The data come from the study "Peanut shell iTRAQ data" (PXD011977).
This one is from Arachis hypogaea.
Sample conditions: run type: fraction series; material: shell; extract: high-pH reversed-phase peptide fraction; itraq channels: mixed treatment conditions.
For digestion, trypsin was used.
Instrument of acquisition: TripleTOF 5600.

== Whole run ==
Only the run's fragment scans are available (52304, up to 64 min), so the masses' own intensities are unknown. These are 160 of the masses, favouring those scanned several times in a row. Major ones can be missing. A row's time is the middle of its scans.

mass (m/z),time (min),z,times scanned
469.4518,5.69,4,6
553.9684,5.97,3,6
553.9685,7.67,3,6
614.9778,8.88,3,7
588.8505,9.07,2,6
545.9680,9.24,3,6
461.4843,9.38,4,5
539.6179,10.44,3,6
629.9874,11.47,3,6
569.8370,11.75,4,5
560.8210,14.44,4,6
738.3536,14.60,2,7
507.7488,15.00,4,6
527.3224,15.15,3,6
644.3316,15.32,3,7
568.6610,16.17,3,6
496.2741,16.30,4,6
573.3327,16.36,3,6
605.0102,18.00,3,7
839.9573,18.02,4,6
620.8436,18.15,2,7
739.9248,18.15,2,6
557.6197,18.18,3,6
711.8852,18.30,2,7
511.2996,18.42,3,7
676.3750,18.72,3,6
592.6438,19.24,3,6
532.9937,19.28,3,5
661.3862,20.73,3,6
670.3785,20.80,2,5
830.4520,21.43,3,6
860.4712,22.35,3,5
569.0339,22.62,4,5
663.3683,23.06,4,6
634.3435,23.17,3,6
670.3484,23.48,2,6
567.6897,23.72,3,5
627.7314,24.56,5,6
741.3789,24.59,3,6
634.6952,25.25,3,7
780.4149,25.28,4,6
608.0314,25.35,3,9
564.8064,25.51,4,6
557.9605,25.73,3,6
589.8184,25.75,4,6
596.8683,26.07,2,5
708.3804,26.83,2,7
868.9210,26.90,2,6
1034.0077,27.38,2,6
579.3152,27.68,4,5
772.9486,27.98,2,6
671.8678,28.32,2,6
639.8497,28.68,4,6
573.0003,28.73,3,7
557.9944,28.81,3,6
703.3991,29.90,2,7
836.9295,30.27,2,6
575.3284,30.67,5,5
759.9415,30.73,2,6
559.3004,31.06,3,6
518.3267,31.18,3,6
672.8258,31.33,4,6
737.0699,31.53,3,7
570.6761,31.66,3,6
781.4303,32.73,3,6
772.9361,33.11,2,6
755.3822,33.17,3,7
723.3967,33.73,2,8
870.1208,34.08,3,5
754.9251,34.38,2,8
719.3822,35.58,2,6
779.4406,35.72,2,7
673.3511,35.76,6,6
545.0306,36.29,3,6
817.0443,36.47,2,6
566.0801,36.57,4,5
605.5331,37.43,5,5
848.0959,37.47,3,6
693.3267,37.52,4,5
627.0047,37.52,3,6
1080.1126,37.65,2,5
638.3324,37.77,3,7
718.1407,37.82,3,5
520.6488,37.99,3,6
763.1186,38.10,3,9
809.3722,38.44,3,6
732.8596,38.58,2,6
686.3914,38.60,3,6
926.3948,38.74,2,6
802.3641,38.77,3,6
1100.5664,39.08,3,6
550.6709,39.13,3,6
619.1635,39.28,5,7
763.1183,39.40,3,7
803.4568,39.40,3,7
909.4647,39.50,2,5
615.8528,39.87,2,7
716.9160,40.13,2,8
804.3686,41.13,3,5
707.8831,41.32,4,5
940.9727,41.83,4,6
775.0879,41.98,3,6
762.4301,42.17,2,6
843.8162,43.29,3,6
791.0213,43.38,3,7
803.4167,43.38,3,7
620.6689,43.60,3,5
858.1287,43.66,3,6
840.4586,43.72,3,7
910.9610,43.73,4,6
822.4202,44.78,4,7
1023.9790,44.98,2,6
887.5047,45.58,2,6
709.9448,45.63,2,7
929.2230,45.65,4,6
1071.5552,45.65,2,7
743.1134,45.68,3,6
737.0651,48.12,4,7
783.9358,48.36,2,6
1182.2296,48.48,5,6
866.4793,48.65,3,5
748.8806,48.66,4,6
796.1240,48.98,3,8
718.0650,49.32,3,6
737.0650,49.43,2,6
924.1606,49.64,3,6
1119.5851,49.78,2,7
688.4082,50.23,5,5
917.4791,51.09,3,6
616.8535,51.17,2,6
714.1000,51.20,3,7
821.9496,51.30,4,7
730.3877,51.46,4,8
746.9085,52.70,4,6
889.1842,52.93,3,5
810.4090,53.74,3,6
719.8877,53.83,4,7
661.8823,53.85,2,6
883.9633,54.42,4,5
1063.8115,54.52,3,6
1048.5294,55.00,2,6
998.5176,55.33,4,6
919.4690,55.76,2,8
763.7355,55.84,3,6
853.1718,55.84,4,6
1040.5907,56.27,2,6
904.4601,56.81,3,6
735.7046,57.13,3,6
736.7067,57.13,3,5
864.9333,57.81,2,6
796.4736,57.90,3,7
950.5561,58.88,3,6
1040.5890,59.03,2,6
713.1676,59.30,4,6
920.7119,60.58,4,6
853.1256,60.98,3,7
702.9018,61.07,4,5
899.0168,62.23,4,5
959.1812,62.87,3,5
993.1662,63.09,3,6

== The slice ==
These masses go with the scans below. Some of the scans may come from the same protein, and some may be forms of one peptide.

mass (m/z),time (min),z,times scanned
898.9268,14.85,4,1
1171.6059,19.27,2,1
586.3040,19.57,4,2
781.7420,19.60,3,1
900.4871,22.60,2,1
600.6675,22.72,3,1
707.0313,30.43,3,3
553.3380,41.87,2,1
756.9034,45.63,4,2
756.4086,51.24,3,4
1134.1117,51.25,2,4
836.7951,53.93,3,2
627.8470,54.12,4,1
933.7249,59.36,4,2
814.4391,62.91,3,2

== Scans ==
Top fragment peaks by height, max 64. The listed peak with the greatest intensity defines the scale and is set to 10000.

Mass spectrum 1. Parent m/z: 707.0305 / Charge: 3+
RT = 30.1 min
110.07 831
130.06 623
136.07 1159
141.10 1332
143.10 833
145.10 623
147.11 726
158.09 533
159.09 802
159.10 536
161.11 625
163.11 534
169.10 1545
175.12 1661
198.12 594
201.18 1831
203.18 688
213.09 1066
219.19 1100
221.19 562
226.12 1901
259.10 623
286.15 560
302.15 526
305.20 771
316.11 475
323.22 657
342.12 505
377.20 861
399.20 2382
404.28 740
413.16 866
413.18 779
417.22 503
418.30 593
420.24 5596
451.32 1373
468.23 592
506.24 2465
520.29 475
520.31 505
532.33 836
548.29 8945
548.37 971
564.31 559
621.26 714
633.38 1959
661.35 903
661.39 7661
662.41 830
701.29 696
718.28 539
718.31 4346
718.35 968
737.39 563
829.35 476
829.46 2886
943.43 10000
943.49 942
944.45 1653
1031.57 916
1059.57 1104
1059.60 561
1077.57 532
Fragment assignments:
943.43  y8
548.29  b2
661.39  b3
420.24  b1
718.31  y6
829.46  b5
506.24  y4
633.38  a3
226.12  int PQ
175.12  y1
169.10  int PA
1059.57  b7-H2O
213.09  int PD
413.16  int PDEA
377.20  y3
621.26  y5
701.29  y6-NH3
1077.57  b7
520.31  a2
829.35  y7-NH3
Peptide: (itraq8)-DQIPAFTVPQPDEAMR, probability 99%
Protein: Folylpolyglutamate synthase (Ahy_B07g087795, A0A444YCZ4)

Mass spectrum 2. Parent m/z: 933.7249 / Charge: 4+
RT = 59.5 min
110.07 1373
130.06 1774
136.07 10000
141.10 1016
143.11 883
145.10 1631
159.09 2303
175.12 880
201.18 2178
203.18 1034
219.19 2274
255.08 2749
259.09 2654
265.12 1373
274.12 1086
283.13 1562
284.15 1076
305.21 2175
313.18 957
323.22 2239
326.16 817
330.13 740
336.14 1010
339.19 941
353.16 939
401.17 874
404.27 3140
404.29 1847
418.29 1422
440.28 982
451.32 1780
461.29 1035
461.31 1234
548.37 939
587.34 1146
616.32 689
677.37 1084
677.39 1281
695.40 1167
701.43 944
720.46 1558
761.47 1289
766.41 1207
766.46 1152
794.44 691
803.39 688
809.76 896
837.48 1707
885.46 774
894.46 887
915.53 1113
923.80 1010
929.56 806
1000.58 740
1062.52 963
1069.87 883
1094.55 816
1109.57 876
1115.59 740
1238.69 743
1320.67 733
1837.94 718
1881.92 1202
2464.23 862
Fragment assignments: nothing assigned
Peptide: no peptide assigned

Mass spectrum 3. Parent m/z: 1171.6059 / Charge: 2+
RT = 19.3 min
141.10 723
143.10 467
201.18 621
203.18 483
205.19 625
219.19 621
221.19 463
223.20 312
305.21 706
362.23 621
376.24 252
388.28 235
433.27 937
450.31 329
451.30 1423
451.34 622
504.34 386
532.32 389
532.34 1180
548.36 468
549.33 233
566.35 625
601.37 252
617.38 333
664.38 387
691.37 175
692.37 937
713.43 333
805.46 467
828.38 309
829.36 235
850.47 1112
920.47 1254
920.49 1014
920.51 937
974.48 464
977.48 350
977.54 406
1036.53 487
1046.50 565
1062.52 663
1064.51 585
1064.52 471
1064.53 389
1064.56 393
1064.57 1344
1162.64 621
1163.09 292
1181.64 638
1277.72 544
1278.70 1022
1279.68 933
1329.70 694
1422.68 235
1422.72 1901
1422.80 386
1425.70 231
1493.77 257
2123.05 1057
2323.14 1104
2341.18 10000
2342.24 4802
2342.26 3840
Fragment assignments:
1422.72  y10
920.47  b6
532.34  b3
850.47  y4
1278.70  y8
433.27  b2
692.37  b4
1329.70  b11
1181.64  y7
566.35  y2
362.23  b1
1046.50  b8-H2O
1036.53  a8
805.46  b5
1064.53  b8
504.34  a3
1163.09  p-NH3^2
549.33  y2-NH3
Peptide: (itraq8)-GAVC(cam)LDGSPPAYHFDK(itraq8), probability 99%
Protein: Pectin acetylesterase (Ahy_A01g003776, A0A445ETU5)

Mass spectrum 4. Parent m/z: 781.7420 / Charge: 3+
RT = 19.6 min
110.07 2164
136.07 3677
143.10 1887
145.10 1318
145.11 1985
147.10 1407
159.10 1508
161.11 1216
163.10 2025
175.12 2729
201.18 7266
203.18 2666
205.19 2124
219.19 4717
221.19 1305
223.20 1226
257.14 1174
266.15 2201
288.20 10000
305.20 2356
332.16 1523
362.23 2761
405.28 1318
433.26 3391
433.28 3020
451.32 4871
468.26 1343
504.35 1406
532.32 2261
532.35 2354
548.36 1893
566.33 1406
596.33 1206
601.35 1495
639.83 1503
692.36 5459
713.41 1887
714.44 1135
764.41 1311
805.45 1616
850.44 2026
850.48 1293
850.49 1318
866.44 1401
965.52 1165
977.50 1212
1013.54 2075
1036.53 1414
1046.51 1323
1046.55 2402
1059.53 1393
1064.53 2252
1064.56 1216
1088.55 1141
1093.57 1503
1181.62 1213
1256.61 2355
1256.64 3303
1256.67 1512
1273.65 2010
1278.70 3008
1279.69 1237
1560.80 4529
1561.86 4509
Fragment assignments:
692.36  b4
451.32  y1
136.07  Imm-Y
433.26  b2
362.23  b1
1064.53  b8
266.15  int PPA
110.07  Imm-H
1013.54  y5
713.41  y3
805.45  b5
332.16  int PAY
639.83  y8^2
1036.53  a8
504.35  a3
1046.51  b8-H2O
405.28  a2
850.48  y4
1181.62  y7
977.50  b7
Peptide: (itraq8)-GAVC(cam)LDGSPPAYHFDK(itraq8) as its M+1 isotope, probability 99%
Protein: Pectin acetylesterase (Ahy_A01g003776, A0A445ETU5)

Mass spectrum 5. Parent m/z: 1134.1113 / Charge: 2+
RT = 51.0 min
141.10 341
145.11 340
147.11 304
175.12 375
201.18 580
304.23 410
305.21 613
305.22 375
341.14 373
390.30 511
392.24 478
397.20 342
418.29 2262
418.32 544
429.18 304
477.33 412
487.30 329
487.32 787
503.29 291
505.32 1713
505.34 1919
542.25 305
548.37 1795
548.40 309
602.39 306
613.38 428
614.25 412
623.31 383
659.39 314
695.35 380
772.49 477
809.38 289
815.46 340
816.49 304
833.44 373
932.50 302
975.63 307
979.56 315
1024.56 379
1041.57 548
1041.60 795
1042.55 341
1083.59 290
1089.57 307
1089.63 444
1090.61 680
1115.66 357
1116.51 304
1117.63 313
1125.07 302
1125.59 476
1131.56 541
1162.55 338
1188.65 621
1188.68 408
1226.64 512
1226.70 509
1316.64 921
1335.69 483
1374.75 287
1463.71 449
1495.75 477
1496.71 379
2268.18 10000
Fragment assignments:
418.29  b1
505.34  b2
487.32  b2-H2O
1188.65  y10
1041.57  y9
1226.64  b8
390.30  a1
1335.69  y11
772.49  b5
1495.75  y12
1125.59  p-NH3^2
477.33  a2
1024.56  y9-NH3
175.12  y1
341.14  int PEN
815.46  y7
602.39  b3
932.50  b6
503.29  y4
Peptide: (itraq8)-LSPGLC(cam)FFPENVVSQIR, probability 99%
Protein: Pectin acetylesterase (Ahy_A01g003776, A0A445ETU5)

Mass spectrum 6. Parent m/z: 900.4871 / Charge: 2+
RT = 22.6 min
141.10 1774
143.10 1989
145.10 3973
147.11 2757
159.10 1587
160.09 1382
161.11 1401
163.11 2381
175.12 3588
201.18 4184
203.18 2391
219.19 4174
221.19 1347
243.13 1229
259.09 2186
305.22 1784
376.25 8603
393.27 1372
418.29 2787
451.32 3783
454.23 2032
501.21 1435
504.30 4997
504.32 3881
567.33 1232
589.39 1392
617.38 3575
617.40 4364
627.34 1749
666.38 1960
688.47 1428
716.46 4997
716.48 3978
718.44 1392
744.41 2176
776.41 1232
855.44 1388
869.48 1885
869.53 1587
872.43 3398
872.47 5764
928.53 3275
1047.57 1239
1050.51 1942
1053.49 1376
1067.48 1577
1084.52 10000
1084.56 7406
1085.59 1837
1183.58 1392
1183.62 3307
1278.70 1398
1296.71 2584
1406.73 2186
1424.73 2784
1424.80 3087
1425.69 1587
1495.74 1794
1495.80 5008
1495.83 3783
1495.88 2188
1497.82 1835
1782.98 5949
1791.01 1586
Fragment assignments:
1084.52  y9
376.25  b1
872.47  y7
504.30  b2
716.46  b4
617.40  b3
175.12  y1
1183.62  y10
928.53  b6
1424.73  y12
1296.71  y11
1406.73  y12-H2O
744.41  y6
454.23  int PDQL
501.21  y4-NH3
688.47  a4
1278.70  y11-H2O
589.39  a3
855.44  y7-NH3
Peptide: (itraq8)-AQIVPDQLINNDR, probability 90%
Protein: Folylpolyglutamate synthase (Ahy_B07g087795, A0A444YCZ4)

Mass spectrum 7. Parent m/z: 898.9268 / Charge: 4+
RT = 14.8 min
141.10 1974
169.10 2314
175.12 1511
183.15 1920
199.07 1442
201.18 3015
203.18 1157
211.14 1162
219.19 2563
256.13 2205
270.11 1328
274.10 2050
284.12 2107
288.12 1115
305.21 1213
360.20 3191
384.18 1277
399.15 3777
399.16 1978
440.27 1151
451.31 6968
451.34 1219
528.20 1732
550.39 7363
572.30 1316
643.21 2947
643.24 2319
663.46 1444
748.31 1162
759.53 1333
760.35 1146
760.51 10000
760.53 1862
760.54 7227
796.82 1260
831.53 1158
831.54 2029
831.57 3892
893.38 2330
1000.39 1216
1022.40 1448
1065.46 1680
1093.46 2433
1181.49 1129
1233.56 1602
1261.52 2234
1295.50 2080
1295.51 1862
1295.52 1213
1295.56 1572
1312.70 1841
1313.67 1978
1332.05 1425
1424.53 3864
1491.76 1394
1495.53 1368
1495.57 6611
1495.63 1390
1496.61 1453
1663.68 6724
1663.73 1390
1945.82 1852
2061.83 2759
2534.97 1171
Fragment assignments:
550.39  y2
451.31  y1
1663.68  b15
1495.57  b13
831.57  y5
1424.53  b12
2061.83  b19
760.53  y4
1295.51  b11
1022.40  b19-H2O^2
1332.05  b25^2
270.11  b3-H2O
796.82  b14^2
2534.97  b24
748.31  b13^2
288.12  b3
Peptide: (ac)-SSADPEHREEDEAPAPADDEDTGAQVAPIVK(itraq8), probability 90%
Protein: RanBD1 domain-containing protein (Ahy_B09g099282, A0A444XUA6)

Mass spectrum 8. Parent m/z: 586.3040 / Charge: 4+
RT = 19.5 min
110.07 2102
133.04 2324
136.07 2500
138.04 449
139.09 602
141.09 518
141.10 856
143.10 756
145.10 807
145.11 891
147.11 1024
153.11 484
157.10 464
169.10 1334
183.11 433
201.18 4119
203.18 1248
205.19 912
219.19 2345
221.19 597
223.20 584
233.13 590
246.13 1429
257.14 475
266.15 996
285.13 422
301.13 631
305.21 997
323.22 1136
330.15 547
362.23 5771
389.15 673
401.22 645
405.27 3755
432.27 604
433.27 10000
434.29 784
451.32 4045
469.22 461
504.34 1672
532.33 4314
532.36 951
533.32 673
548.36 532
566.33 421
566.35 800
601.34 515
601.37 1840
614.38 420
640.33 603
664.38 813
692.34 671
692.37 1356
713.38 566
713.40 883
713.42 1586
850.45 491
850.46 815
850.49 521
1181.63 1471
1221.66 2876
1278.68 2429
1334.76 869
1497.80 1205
Same neutral mass as scan 3, at another charge and at about the same time. Recurring here: that scan's b1, b2, b3, b4, y2, y4, y7 and y8.
Fragment assignments:
433.27  b2
362.23  b1
532.33  b3
451.32  y1
405.27  a2
136.07  Imm-Y
1278.68  y8
133.04  Imm-C(cam)
110.07  Imm-H
504.34  a3
713.42  y3
1181.63  y7
692.37  b4
169.10  int PA
266.15  int PPA
141.10  int PA-CO
850.46  y4
566.35  y2
434.29  y1-NH3
257.14  int HF-CO
469.22  int PAYH
285.13  int HF
Peptide: (itraq8)-GAVC(cam)LDGSPPAYHFDK(itraq8), probability 99%
Protein: Pectin acetylesterase (Ahy_A01g003776, A0A445ETU5)

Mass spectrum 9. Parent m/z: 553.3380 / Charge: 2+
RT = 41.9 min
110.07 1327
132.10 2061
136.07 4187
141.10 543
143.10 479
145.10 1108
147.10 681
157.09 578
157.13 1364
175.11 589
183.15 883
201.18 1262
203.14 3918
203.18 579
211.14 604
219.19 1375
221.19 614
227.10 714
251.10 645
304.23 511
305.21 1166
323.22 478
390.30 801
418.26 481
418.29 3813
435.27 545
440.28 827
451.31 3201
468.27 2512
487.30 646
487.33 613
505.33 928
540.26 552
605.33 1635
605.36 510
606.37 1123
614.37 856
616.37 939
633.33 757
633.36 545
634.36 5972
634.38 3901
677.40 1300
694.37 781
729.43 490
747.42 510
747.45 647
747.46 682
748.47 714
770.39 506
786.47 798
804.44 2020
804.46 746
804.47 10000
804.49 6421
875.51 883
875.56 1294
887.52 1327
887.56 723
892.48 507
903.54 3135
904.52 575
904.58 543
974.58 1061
Fragment assignments:
804.47  b5
203.14  y2
634.38  b3
418.29  b1
903.54  b6
305.21  cleaved tag
606.37  a3
974.58  b7
616.37  b3-H2O
505.33  b2
390.30  a1
786.47  b5-H2O
747.46  b4
487.33  b2-H2O
Peptide: (itraq8)-ISELGVAI, probability 99%
Protein: RGS1-HXK1-interacting protein 1 (Ahy_B04g070547, A0A444ZHK6)

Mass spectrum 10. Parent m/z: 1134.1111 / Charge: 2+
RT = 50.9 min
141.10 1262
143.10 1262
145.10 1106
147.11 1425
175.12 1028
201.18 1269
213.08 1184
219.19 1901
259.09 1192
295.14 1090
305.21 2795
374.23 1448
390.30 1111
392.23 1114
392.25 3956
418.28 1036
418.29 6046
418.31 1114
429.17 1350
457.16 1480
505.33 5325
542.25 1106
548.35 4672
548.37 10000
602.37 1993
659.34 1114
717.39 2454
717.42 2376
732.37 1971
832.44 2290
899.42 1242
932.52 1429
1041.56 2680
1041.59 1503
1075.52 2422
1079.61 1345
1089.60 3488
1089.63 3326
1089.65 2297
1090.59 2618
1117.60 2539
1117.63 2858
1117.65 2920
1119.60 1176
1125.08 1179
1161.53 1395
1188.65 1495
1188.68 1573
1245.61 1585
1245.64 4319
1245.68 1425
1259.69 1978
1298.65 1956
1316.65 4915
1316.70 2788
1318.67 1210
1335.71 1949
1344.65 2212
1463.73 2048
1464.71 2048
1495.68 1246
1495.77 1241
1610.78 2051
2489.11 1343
Same precursor as scan 5 and at about the same time. Recurring here: scan 5's b1, b2, b6, y9, y10 and y11.
Fragment assignments:
418.29  b1
505.33  b2
1041.56  y9
602.37  y5
1335.71  y11
1188.65  y10
932.52  b6
1079.61  b7
1318.67  y11-NH3
659.34  y11-H2O^2
390.30  a1
Peptide: (itraq8)-LSPGLC(cam)FFPENVVSQIR, probability 90%
Protein: Pectin acetylesterase (Ahy_A01g003776, A0A445ETU5)

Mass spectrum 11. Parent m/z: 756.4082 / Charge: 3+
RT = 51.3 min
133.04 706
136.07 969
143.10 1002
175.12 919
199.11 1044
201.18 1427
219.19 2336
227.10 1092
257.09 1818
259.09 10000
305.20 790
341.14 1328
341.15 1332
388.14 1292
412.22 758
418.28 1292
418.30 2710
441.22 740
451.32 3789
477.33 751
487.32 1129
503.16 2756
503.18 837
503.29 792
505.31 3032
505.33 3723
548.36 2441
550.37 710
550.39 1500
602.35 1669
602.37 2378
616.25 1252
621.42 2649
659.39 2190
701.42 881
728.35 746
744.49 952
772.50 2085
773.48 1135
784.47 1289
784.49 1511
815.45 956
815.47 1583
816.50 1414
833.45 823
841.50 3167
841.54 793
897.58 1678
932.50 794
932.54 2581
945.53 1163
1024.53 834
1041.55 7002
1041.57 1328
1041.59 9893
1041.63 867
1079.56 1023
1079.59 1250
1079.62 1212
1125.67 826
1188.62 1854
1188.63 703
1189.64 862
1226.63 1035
Same neutral mass as scan 10, at another charge and at about the same time. Shared peaks include that scan's b1, b2, b6, b7, y9 and y10.
Fragment assignments:
505.33  b2
418.30  b1
602.37  b3
659.39  b4
602.35  y5
815.47  y7
1041.57  y9
1079.59  b7
487.32  b2-H2O
1226.63  b8
175.12  y1
701.42  y6
1189.64  y10 13C
1024.53  y9-NH3
932.50  b6
503.29  y4
477.33  a2
133.04  Imm-C(cam)
1188.63  y10
Peptide: (itraq8)-LSPGLC(cam)FFPENVVSQIR, probability 99%
Protein: Pectin acetylesterase (Ahy_A01g003776, A0A445ETU5)

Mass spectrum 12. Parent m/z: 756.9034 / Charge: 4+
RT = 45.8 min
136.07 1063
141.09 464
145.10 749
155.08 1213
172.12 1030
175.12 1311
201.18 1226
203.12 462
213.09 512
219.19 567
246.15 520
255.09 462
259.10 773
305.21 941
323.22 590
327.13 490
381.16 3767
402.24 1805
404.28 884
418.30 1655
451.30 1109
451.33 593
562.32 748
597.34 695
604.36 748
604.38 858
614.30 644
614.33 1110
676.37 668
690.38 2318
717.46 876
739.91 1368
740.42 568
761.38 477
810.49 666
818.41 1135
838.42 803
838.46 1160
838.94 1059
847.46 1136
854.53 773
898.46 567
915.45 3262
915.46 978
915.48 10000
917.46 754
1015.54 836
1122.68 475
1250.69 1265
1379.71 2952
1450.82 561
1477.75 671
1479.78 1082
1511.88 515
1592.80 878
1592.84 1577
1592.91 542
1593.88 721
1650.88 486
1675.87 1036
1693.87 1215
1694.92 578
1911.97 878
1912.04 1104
Fragment assignments:
690.38  b10^2
402.24  y3
418.30  b1
1592.84  b12
739.91  b11^2
175.12  y1
1250.69  b9
1693.87  b13
838.46  b13-H2O^2
847.46  b13^2
818.41  y7
614.33  y5
838.94  b13-NH3^2
1675.87  b13-H2O
915.46  y8
1911.97  b15
717.46  b3
604.38  b2
854.53  b4
597.34  b8^2
898.46  y8-NH3
761.38  y6
Peptide: (itraq8)-LWLHGPNAGEVNTFAVVPGFPDNIR, probability 99%
Protein: Strictosidine synthase conserved region domain-containing protein (Ahy_B06g080343, A0A444YHW0)

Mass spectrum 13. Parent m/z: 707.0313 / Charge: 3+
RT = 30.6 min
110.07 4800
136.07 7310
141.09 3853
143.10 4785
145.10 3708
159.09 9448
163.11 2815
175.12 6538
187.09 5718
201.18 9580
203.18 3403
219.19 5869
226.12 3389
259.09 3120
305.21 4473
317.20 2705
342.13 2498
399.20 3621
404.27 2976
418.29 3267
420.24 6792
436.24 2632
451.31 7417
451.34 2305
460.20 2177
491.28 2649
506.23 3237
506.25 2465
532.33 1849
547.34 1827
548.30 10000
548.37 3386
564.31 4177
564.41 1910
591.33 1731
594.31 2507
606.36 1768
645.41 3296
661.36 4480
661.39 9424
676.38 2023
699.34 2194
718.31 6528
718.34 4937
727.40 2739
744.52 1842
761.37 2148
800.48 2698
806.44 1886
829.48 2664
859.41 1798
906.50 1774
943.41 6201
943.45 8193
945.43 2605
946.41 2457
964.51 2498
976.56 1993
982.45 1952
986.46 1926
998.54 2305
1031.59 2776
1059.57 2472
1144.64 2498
Same precursor as scan 1 and at about the same time. The peaks in common include scan 1's b1, b2, b3, b5, y1, y4, y6 and y8.
Fragment assignments:
548.30  b2
661.39  b3
420.24  b1
175.12  y1
718.31  y6
943.41  y8
305.21  cleaved tag
506.23  y4
829.48  b5
342.13  int PDE
1059.57  b7-H2O
Peptide: (itraq8)-DQIPAFTVPQPDEAMR, probability 99%
Protein: Folylpolyglutamate synthase (Ahy_B07g087795, A0A444YCZ4)

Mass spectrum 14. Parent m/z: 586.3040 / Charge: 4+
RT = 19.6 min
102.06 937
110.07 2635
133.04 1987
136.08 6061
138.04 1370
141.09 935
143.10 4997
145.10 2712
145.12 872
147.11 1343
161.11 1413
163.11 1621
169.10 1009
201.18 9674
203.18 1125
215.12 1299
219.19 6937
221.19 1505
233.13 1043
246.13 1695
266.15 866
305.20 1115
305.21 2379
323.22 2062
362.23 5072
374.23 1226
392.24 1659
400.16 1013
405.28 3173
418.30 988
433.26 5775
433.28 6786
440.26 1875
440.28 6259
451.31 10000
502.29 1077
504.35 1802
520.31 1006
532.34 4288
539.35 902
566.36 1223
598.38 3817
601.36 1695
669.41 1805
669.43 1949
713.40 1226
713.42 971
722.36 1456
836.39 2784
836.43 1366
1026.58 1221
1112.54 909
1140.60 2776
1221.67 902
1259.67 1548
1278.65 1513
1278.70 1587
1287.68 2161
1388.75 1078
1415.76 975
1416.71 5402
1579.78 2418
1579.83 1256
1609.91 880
Same precursor as scan 8 and at about the same time. Recurring here: scan 8's b1, b2, b3, y1, y2, y3 and y8.
Fragment assignments:
451.31  y1
433.28  b2
136.08  Imm-Y
362.23  b1
532.34  b3
405.28  a2
110.07  Imm-H
504.35  a3
1278.70  y8
566.36  y2
713.42  y3
Peptide: (itraq8)-GAVC(cam)LDGSPPAYHFDK(itraq8), probability 90%
Protein: Pectin acetylesterase (Ahy_A01g003776, A0A445ETU5)

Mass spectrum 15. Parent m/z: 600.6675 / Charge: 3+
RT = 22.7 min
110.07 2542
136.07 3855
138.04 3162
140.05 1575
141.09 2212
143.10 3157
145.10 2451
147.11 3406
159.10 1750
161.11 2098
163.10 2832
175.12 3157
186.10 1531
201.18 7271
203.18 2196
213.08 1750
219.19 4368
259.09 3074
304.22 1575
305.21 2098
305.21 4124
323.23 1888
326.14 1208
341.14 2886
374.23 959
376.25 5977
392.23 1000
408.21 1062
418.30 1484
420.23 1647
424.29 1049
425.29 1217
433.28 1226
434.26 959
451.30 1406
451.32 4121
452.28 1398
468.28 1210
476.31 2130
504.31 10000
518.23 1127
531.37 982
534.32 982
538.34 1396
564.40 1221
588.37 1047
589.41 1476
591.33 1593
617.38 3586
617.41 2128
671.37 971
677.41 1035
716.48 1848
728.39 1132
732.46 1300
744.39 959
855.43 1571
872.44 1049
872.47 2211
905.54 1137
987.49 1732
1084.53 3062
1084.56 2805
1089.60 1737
Same neutral mass as scan 6, in a different charge state and at about the same time. Recurring here: scan 6's b1, b2, y1, y7 and y9.
Fragment assignments:
504.31  b2
376.25  b1
305.21  cleaved tag
617.38  b3
175.12  y1
1084.53  y9
341.14  int PDQ
872.47  y7
476.31  a2
987.49  y8
855.43  y7-NH3
589.41  a3
518.23  y4
744.39  y6
Peptide: (itraq8)-AQIVPDQLINNDR, probability 99%
Protein: Folylpolyglutamate synthase (Ahy_B07g087795, A0A444YCZ4)

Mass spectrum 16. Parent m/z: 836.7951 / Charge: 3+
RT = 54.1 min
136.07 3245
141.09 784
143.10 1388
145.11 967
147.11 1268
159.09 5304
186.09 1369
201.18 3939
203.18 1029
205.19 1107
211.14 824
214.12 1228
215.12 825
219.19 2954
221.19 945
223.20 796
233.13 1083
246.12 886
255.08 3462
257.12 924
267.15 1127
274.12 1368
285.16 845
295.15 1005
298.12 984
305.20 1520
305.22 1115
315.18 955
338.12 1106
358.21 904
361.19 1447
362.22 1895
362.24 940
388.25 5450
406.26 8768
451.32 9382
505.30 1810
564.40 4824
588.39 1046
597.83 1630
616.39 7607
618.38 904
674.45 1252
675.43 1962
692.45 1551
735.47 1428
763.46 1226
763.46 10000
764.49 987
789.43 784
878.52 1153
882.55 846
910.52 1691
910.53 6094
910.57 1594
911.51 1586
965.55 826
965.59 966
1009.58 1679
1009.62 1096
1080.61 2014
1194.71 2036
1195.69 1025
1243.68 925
Fragment assignments:
763.46  b4
451.32  y1
406.26  b1
616.39  b3
910.53  b5
159.09  Imm-W
564.40  y2
136.07  Imm-Y
1194.71  b8
1080.61  y6
675.43  y3-NH3
692.45  y3
361.19  int FVN
735.47  a4
186.09  int NA
274.12  int SW
674.45  y3-H2O
214.12  int VN
878.52  y4
267.15  int FF-CO
1009.62  b6
588.39  a3
295.15  int FF
965.59  y5
1243.68  y7
358.21  int PIF
285.16  int VNA
Peptide: (itraq8)-TPIFFVNAAYDSWQIK(itraq8), probability 99%
Protein: Pectin acetylesterase (Ahy_A01g003776, A0A445ETU5)

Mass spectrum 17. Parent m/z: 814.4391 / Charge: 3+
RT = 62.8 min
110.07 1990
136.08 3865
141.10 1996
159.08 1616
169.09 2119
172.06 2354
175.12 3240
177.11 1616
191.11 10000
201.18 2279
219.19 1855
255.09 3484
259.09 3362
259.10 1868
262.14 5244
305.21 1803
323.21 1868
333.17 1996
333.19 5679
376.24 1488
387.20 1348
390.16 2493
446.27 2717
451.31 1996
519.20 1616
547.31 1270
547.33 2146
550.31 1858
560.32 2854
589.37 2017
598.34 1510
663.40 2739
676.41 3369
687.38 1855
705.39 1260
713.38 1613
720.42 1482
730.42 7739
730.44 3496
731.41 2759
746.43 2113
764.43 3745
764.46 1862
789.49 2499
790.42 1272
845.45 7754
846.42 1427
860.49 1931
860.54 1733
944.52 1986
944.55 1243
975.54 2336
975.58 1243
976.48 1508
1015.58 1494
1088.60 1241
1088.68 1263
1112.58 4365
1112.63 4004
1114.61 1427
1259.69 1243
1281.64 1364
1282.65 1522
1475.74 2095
Fragment assignments:
136.08  Imm-Y
676.41  y6
175.12  y1
663.40  b4
789.49  y7
975.54  y9
746.43  b5-H2O
589.37  y5
764.46  b5
550.31  b3
1282.65  b9
Peptide: (itraq8)-ASSLTPYEEALDALSSLITR, probability 90%
Protein: Folylpolyglutamate synthase (Ahy_B07g087795, A0A444YCZ4)

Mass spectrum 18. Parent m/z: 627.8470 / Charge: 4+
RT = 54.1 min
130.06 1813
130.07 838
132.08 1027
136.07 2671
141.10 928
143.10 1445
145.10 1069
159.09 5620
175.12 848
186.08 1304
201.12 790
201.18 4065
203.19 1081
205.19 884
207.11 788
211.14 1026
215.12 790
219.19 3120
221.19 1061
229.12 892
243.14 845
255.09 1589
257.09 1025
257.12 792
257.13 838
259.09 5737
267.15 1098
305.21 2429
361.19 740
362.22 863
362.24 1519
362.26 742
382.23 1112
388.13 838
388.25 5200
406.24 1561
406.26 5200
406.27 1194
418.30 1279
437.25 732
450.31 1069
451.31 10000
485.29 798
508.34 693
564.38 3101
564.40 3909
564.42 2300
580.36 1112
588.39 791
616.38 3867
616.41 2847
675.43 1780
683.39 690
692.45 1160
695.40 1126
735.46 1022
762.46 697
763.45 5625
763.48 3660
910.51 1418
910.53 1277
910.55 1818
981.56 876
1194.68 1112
The same neutral mass as scan 16, in a different charge state and at about the same time. Recurring here: that scan's b1, b3, b4, b5, b8, y1 and y2.
Fragment assignments:
451.31  y1
406.26  b1
564.40  y2
763.48  b4
616.41  b3
136.07  Imm-Y
305.21  cleaved tag
675.43  y3-NH3
910.53  b5
1194.68  b8
588.39  a3
Peptide: (itraq8)-TPIFFVNAAYDSWQIK(itraq8), probability 90%
Protein: Pectin acetylesterase (Ahy_A01g003776, A0A445ETU5)

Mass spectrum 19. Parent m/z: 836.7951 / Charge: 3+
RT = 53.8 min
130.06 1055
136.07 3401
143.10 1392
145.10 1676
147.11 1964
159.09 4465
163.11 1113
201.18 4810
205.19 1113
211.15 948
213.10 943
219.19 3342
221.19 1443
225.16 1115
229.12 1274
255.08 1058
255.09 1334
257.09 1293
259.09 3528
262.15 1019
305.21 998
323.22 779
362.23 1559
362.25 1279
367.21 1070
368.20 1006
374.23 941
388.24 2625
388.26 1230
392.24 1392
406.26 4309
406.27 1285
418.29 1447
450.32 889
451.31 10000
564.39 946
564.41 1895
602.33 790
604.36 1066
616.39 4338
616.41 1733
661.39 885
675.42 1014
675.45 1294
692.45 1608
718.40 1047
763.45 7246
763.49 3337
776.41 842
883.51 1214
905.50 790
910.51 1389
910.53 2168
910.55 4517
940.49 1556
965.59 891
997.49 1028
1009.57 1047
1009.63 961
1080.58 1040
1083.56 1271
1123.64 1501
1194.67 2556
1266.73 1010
Same precursor as scan 16 and at about the same time. Shared peaks include that scan's b1, b3, b4, b5, y1, y2 and y3.
Fragment assignments:
451.31  y1
763.45  b4
159.09  Imm-W
616.39  b3
406.26  b1
136.07  Imm-Y
1194.67  b8
910.53  b5
564.41  y2
692.45  y3
1123.64  b7
1080.58  y6
675.42  y3-NH3
Peptide: (itraq8)-TPIFFVNAAYDSWQIK(itraq8), probability 99%
Protein: Pectin acetylesterase (Ahy_A01g003776, A0A445ETU5)

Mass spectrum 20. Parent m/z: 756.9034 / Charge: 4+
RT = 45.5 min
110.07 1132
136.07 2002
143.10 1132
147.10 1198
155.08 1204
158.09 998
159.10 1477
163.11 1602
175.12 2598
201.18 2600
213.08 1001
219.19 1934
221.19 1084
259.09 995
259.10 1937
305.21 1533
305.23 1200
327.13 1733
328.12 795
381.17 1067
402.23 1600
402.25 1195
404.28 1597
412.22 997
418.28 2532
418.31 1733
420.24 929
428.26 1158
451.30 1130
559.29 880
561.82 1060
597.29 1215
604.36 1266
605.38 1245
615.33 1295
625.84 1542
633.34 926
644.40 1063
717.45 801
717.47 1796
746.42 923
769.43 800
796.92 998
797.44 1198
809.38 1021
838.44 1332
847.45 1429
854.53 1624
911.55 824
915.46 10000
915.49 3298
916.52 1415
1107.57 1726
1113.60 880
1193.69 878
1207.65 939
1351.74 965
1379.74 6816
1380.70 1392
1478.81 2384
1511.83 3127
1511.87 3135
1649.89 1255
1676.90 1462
The same precursor as scan 12 and at about the same time. The peaks in common include that scan's b3, b4, b13^2, y1, y3 and y8.
Fragment assignments:
915.46  y8
1379.74  b10
175.12  y1
1478.81  b11
327.13  int PDN
854.53  b4
625.84  b9^2
847.45  b13^2
838.44  b13-H2O^2
597.29  y5-NH3
402.25  y3
561.82  b7^2
158.09  y1-NH3
796.92  b12^2
1351.74  a10
1113.60  y10
1193.69  b8
911.55  b5
717.45  b3
Peptide: (itraq8)-LWLHGPNAGEVNTFAVVPGFPDNIR, probability 99%
Protein: Strictosidine synthase conserved region domain-containing protein (Ahy_B06g080343, A0A444YHW0)

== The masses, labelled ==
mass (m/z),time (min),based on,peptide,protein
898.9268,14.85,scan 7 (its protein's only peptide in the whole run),(ac)-SSADPEHREEDEAPAPADDEDTGAQVAPIVK(itraq8),RanBD1 domain-containing protein (A0A444XUA6) (rests on one peptide)
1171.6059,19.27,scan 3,(itraq8)-GAVC(cam)LDGSPPAYHFDK(itraq8),Pectin acetylesterase (A0A445ETU5)
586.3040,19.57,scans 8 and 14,(itraq8)-GAVC(cam)LDGSPPAYHFDK(itraq8),Pectin acetylesterase (A0A445ETU5)
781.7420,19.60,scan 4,(itraq8)-GAVC(cam)LDGSPPAYHFDK(itraq8) as its M+1 isotope,Pectin acetylesterase (A0A445ETU5)
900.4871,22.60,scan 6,(itraq8)-AQIVPDQLINNDR,Folylpolyglutamate synthase (A0A444YCZ4)
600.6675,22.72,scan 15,(itraq8)-AQIVPDQLINNDR,Folylpolyglutamate synthase (A0A444YCZ4)
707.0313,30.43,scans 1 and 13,(itraq8)-DQIPAFTVPQPDEAMR,Folylpolyglutamate synthase (A0A444YCZ4)
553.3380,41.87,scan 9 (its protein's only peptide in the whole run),(itraq8)-ISELGVAI,RGS1-HXK1-interacting protein 1 (A0A444ZHK6) (rests on one peptide)
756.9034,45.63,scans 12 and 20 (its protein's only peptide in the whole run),(itraq8)-LWLHGPNAGEVNTFAVVPGFPDNIR,Strictosidine synthase conserved region domain-containing protein (A0A444YHW0) (rests on one peptide)
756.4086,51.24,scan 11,(itraq8)-LSPGLC(cam)FFPENVVSQIR,Pectin acetylesterase (A0A445ETU5)
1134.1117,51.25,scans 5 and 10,(itraq8)-LSPGLC(cam)FFPENVVSQIR,Pectin acetylesterase (A0A445ETU5)
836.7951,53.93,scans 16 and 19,(itraq8)-TPIFFVNAAYDSWQIK(itraq8),Pectin acetylesterase (A0A445ETU5)
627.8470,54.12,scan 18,(itraq8)-TPIFFVNAAYDSWQIK(itraq8),Pectin acetylesterase (A0A445ETU5)
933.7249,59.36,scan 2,unassigned,-
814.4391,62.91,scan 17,(itraq8)-ASSLTPYEEALDALSSLITR,Folylpolyglutamate synthase (A0A444YCZ4)

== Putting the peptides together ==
- Scans 1, 6, 13, 15 and 17: 3 peptides of Folylpolyglutamate synthase (Ahy_B07g087795, A0A444YCZ4). These scans cover residues 110-129, 313-328 and 414-426 of its 636 residues.
- Scans 3, 4, 5, 8, 10, 11, 14, 16, 18 and 19: 3 peptides of Pectin acetylesterase (Ahy_A01g003776, A0A445ETU5). These scans cover residues 107-122 and 311-343 of its 466 residues.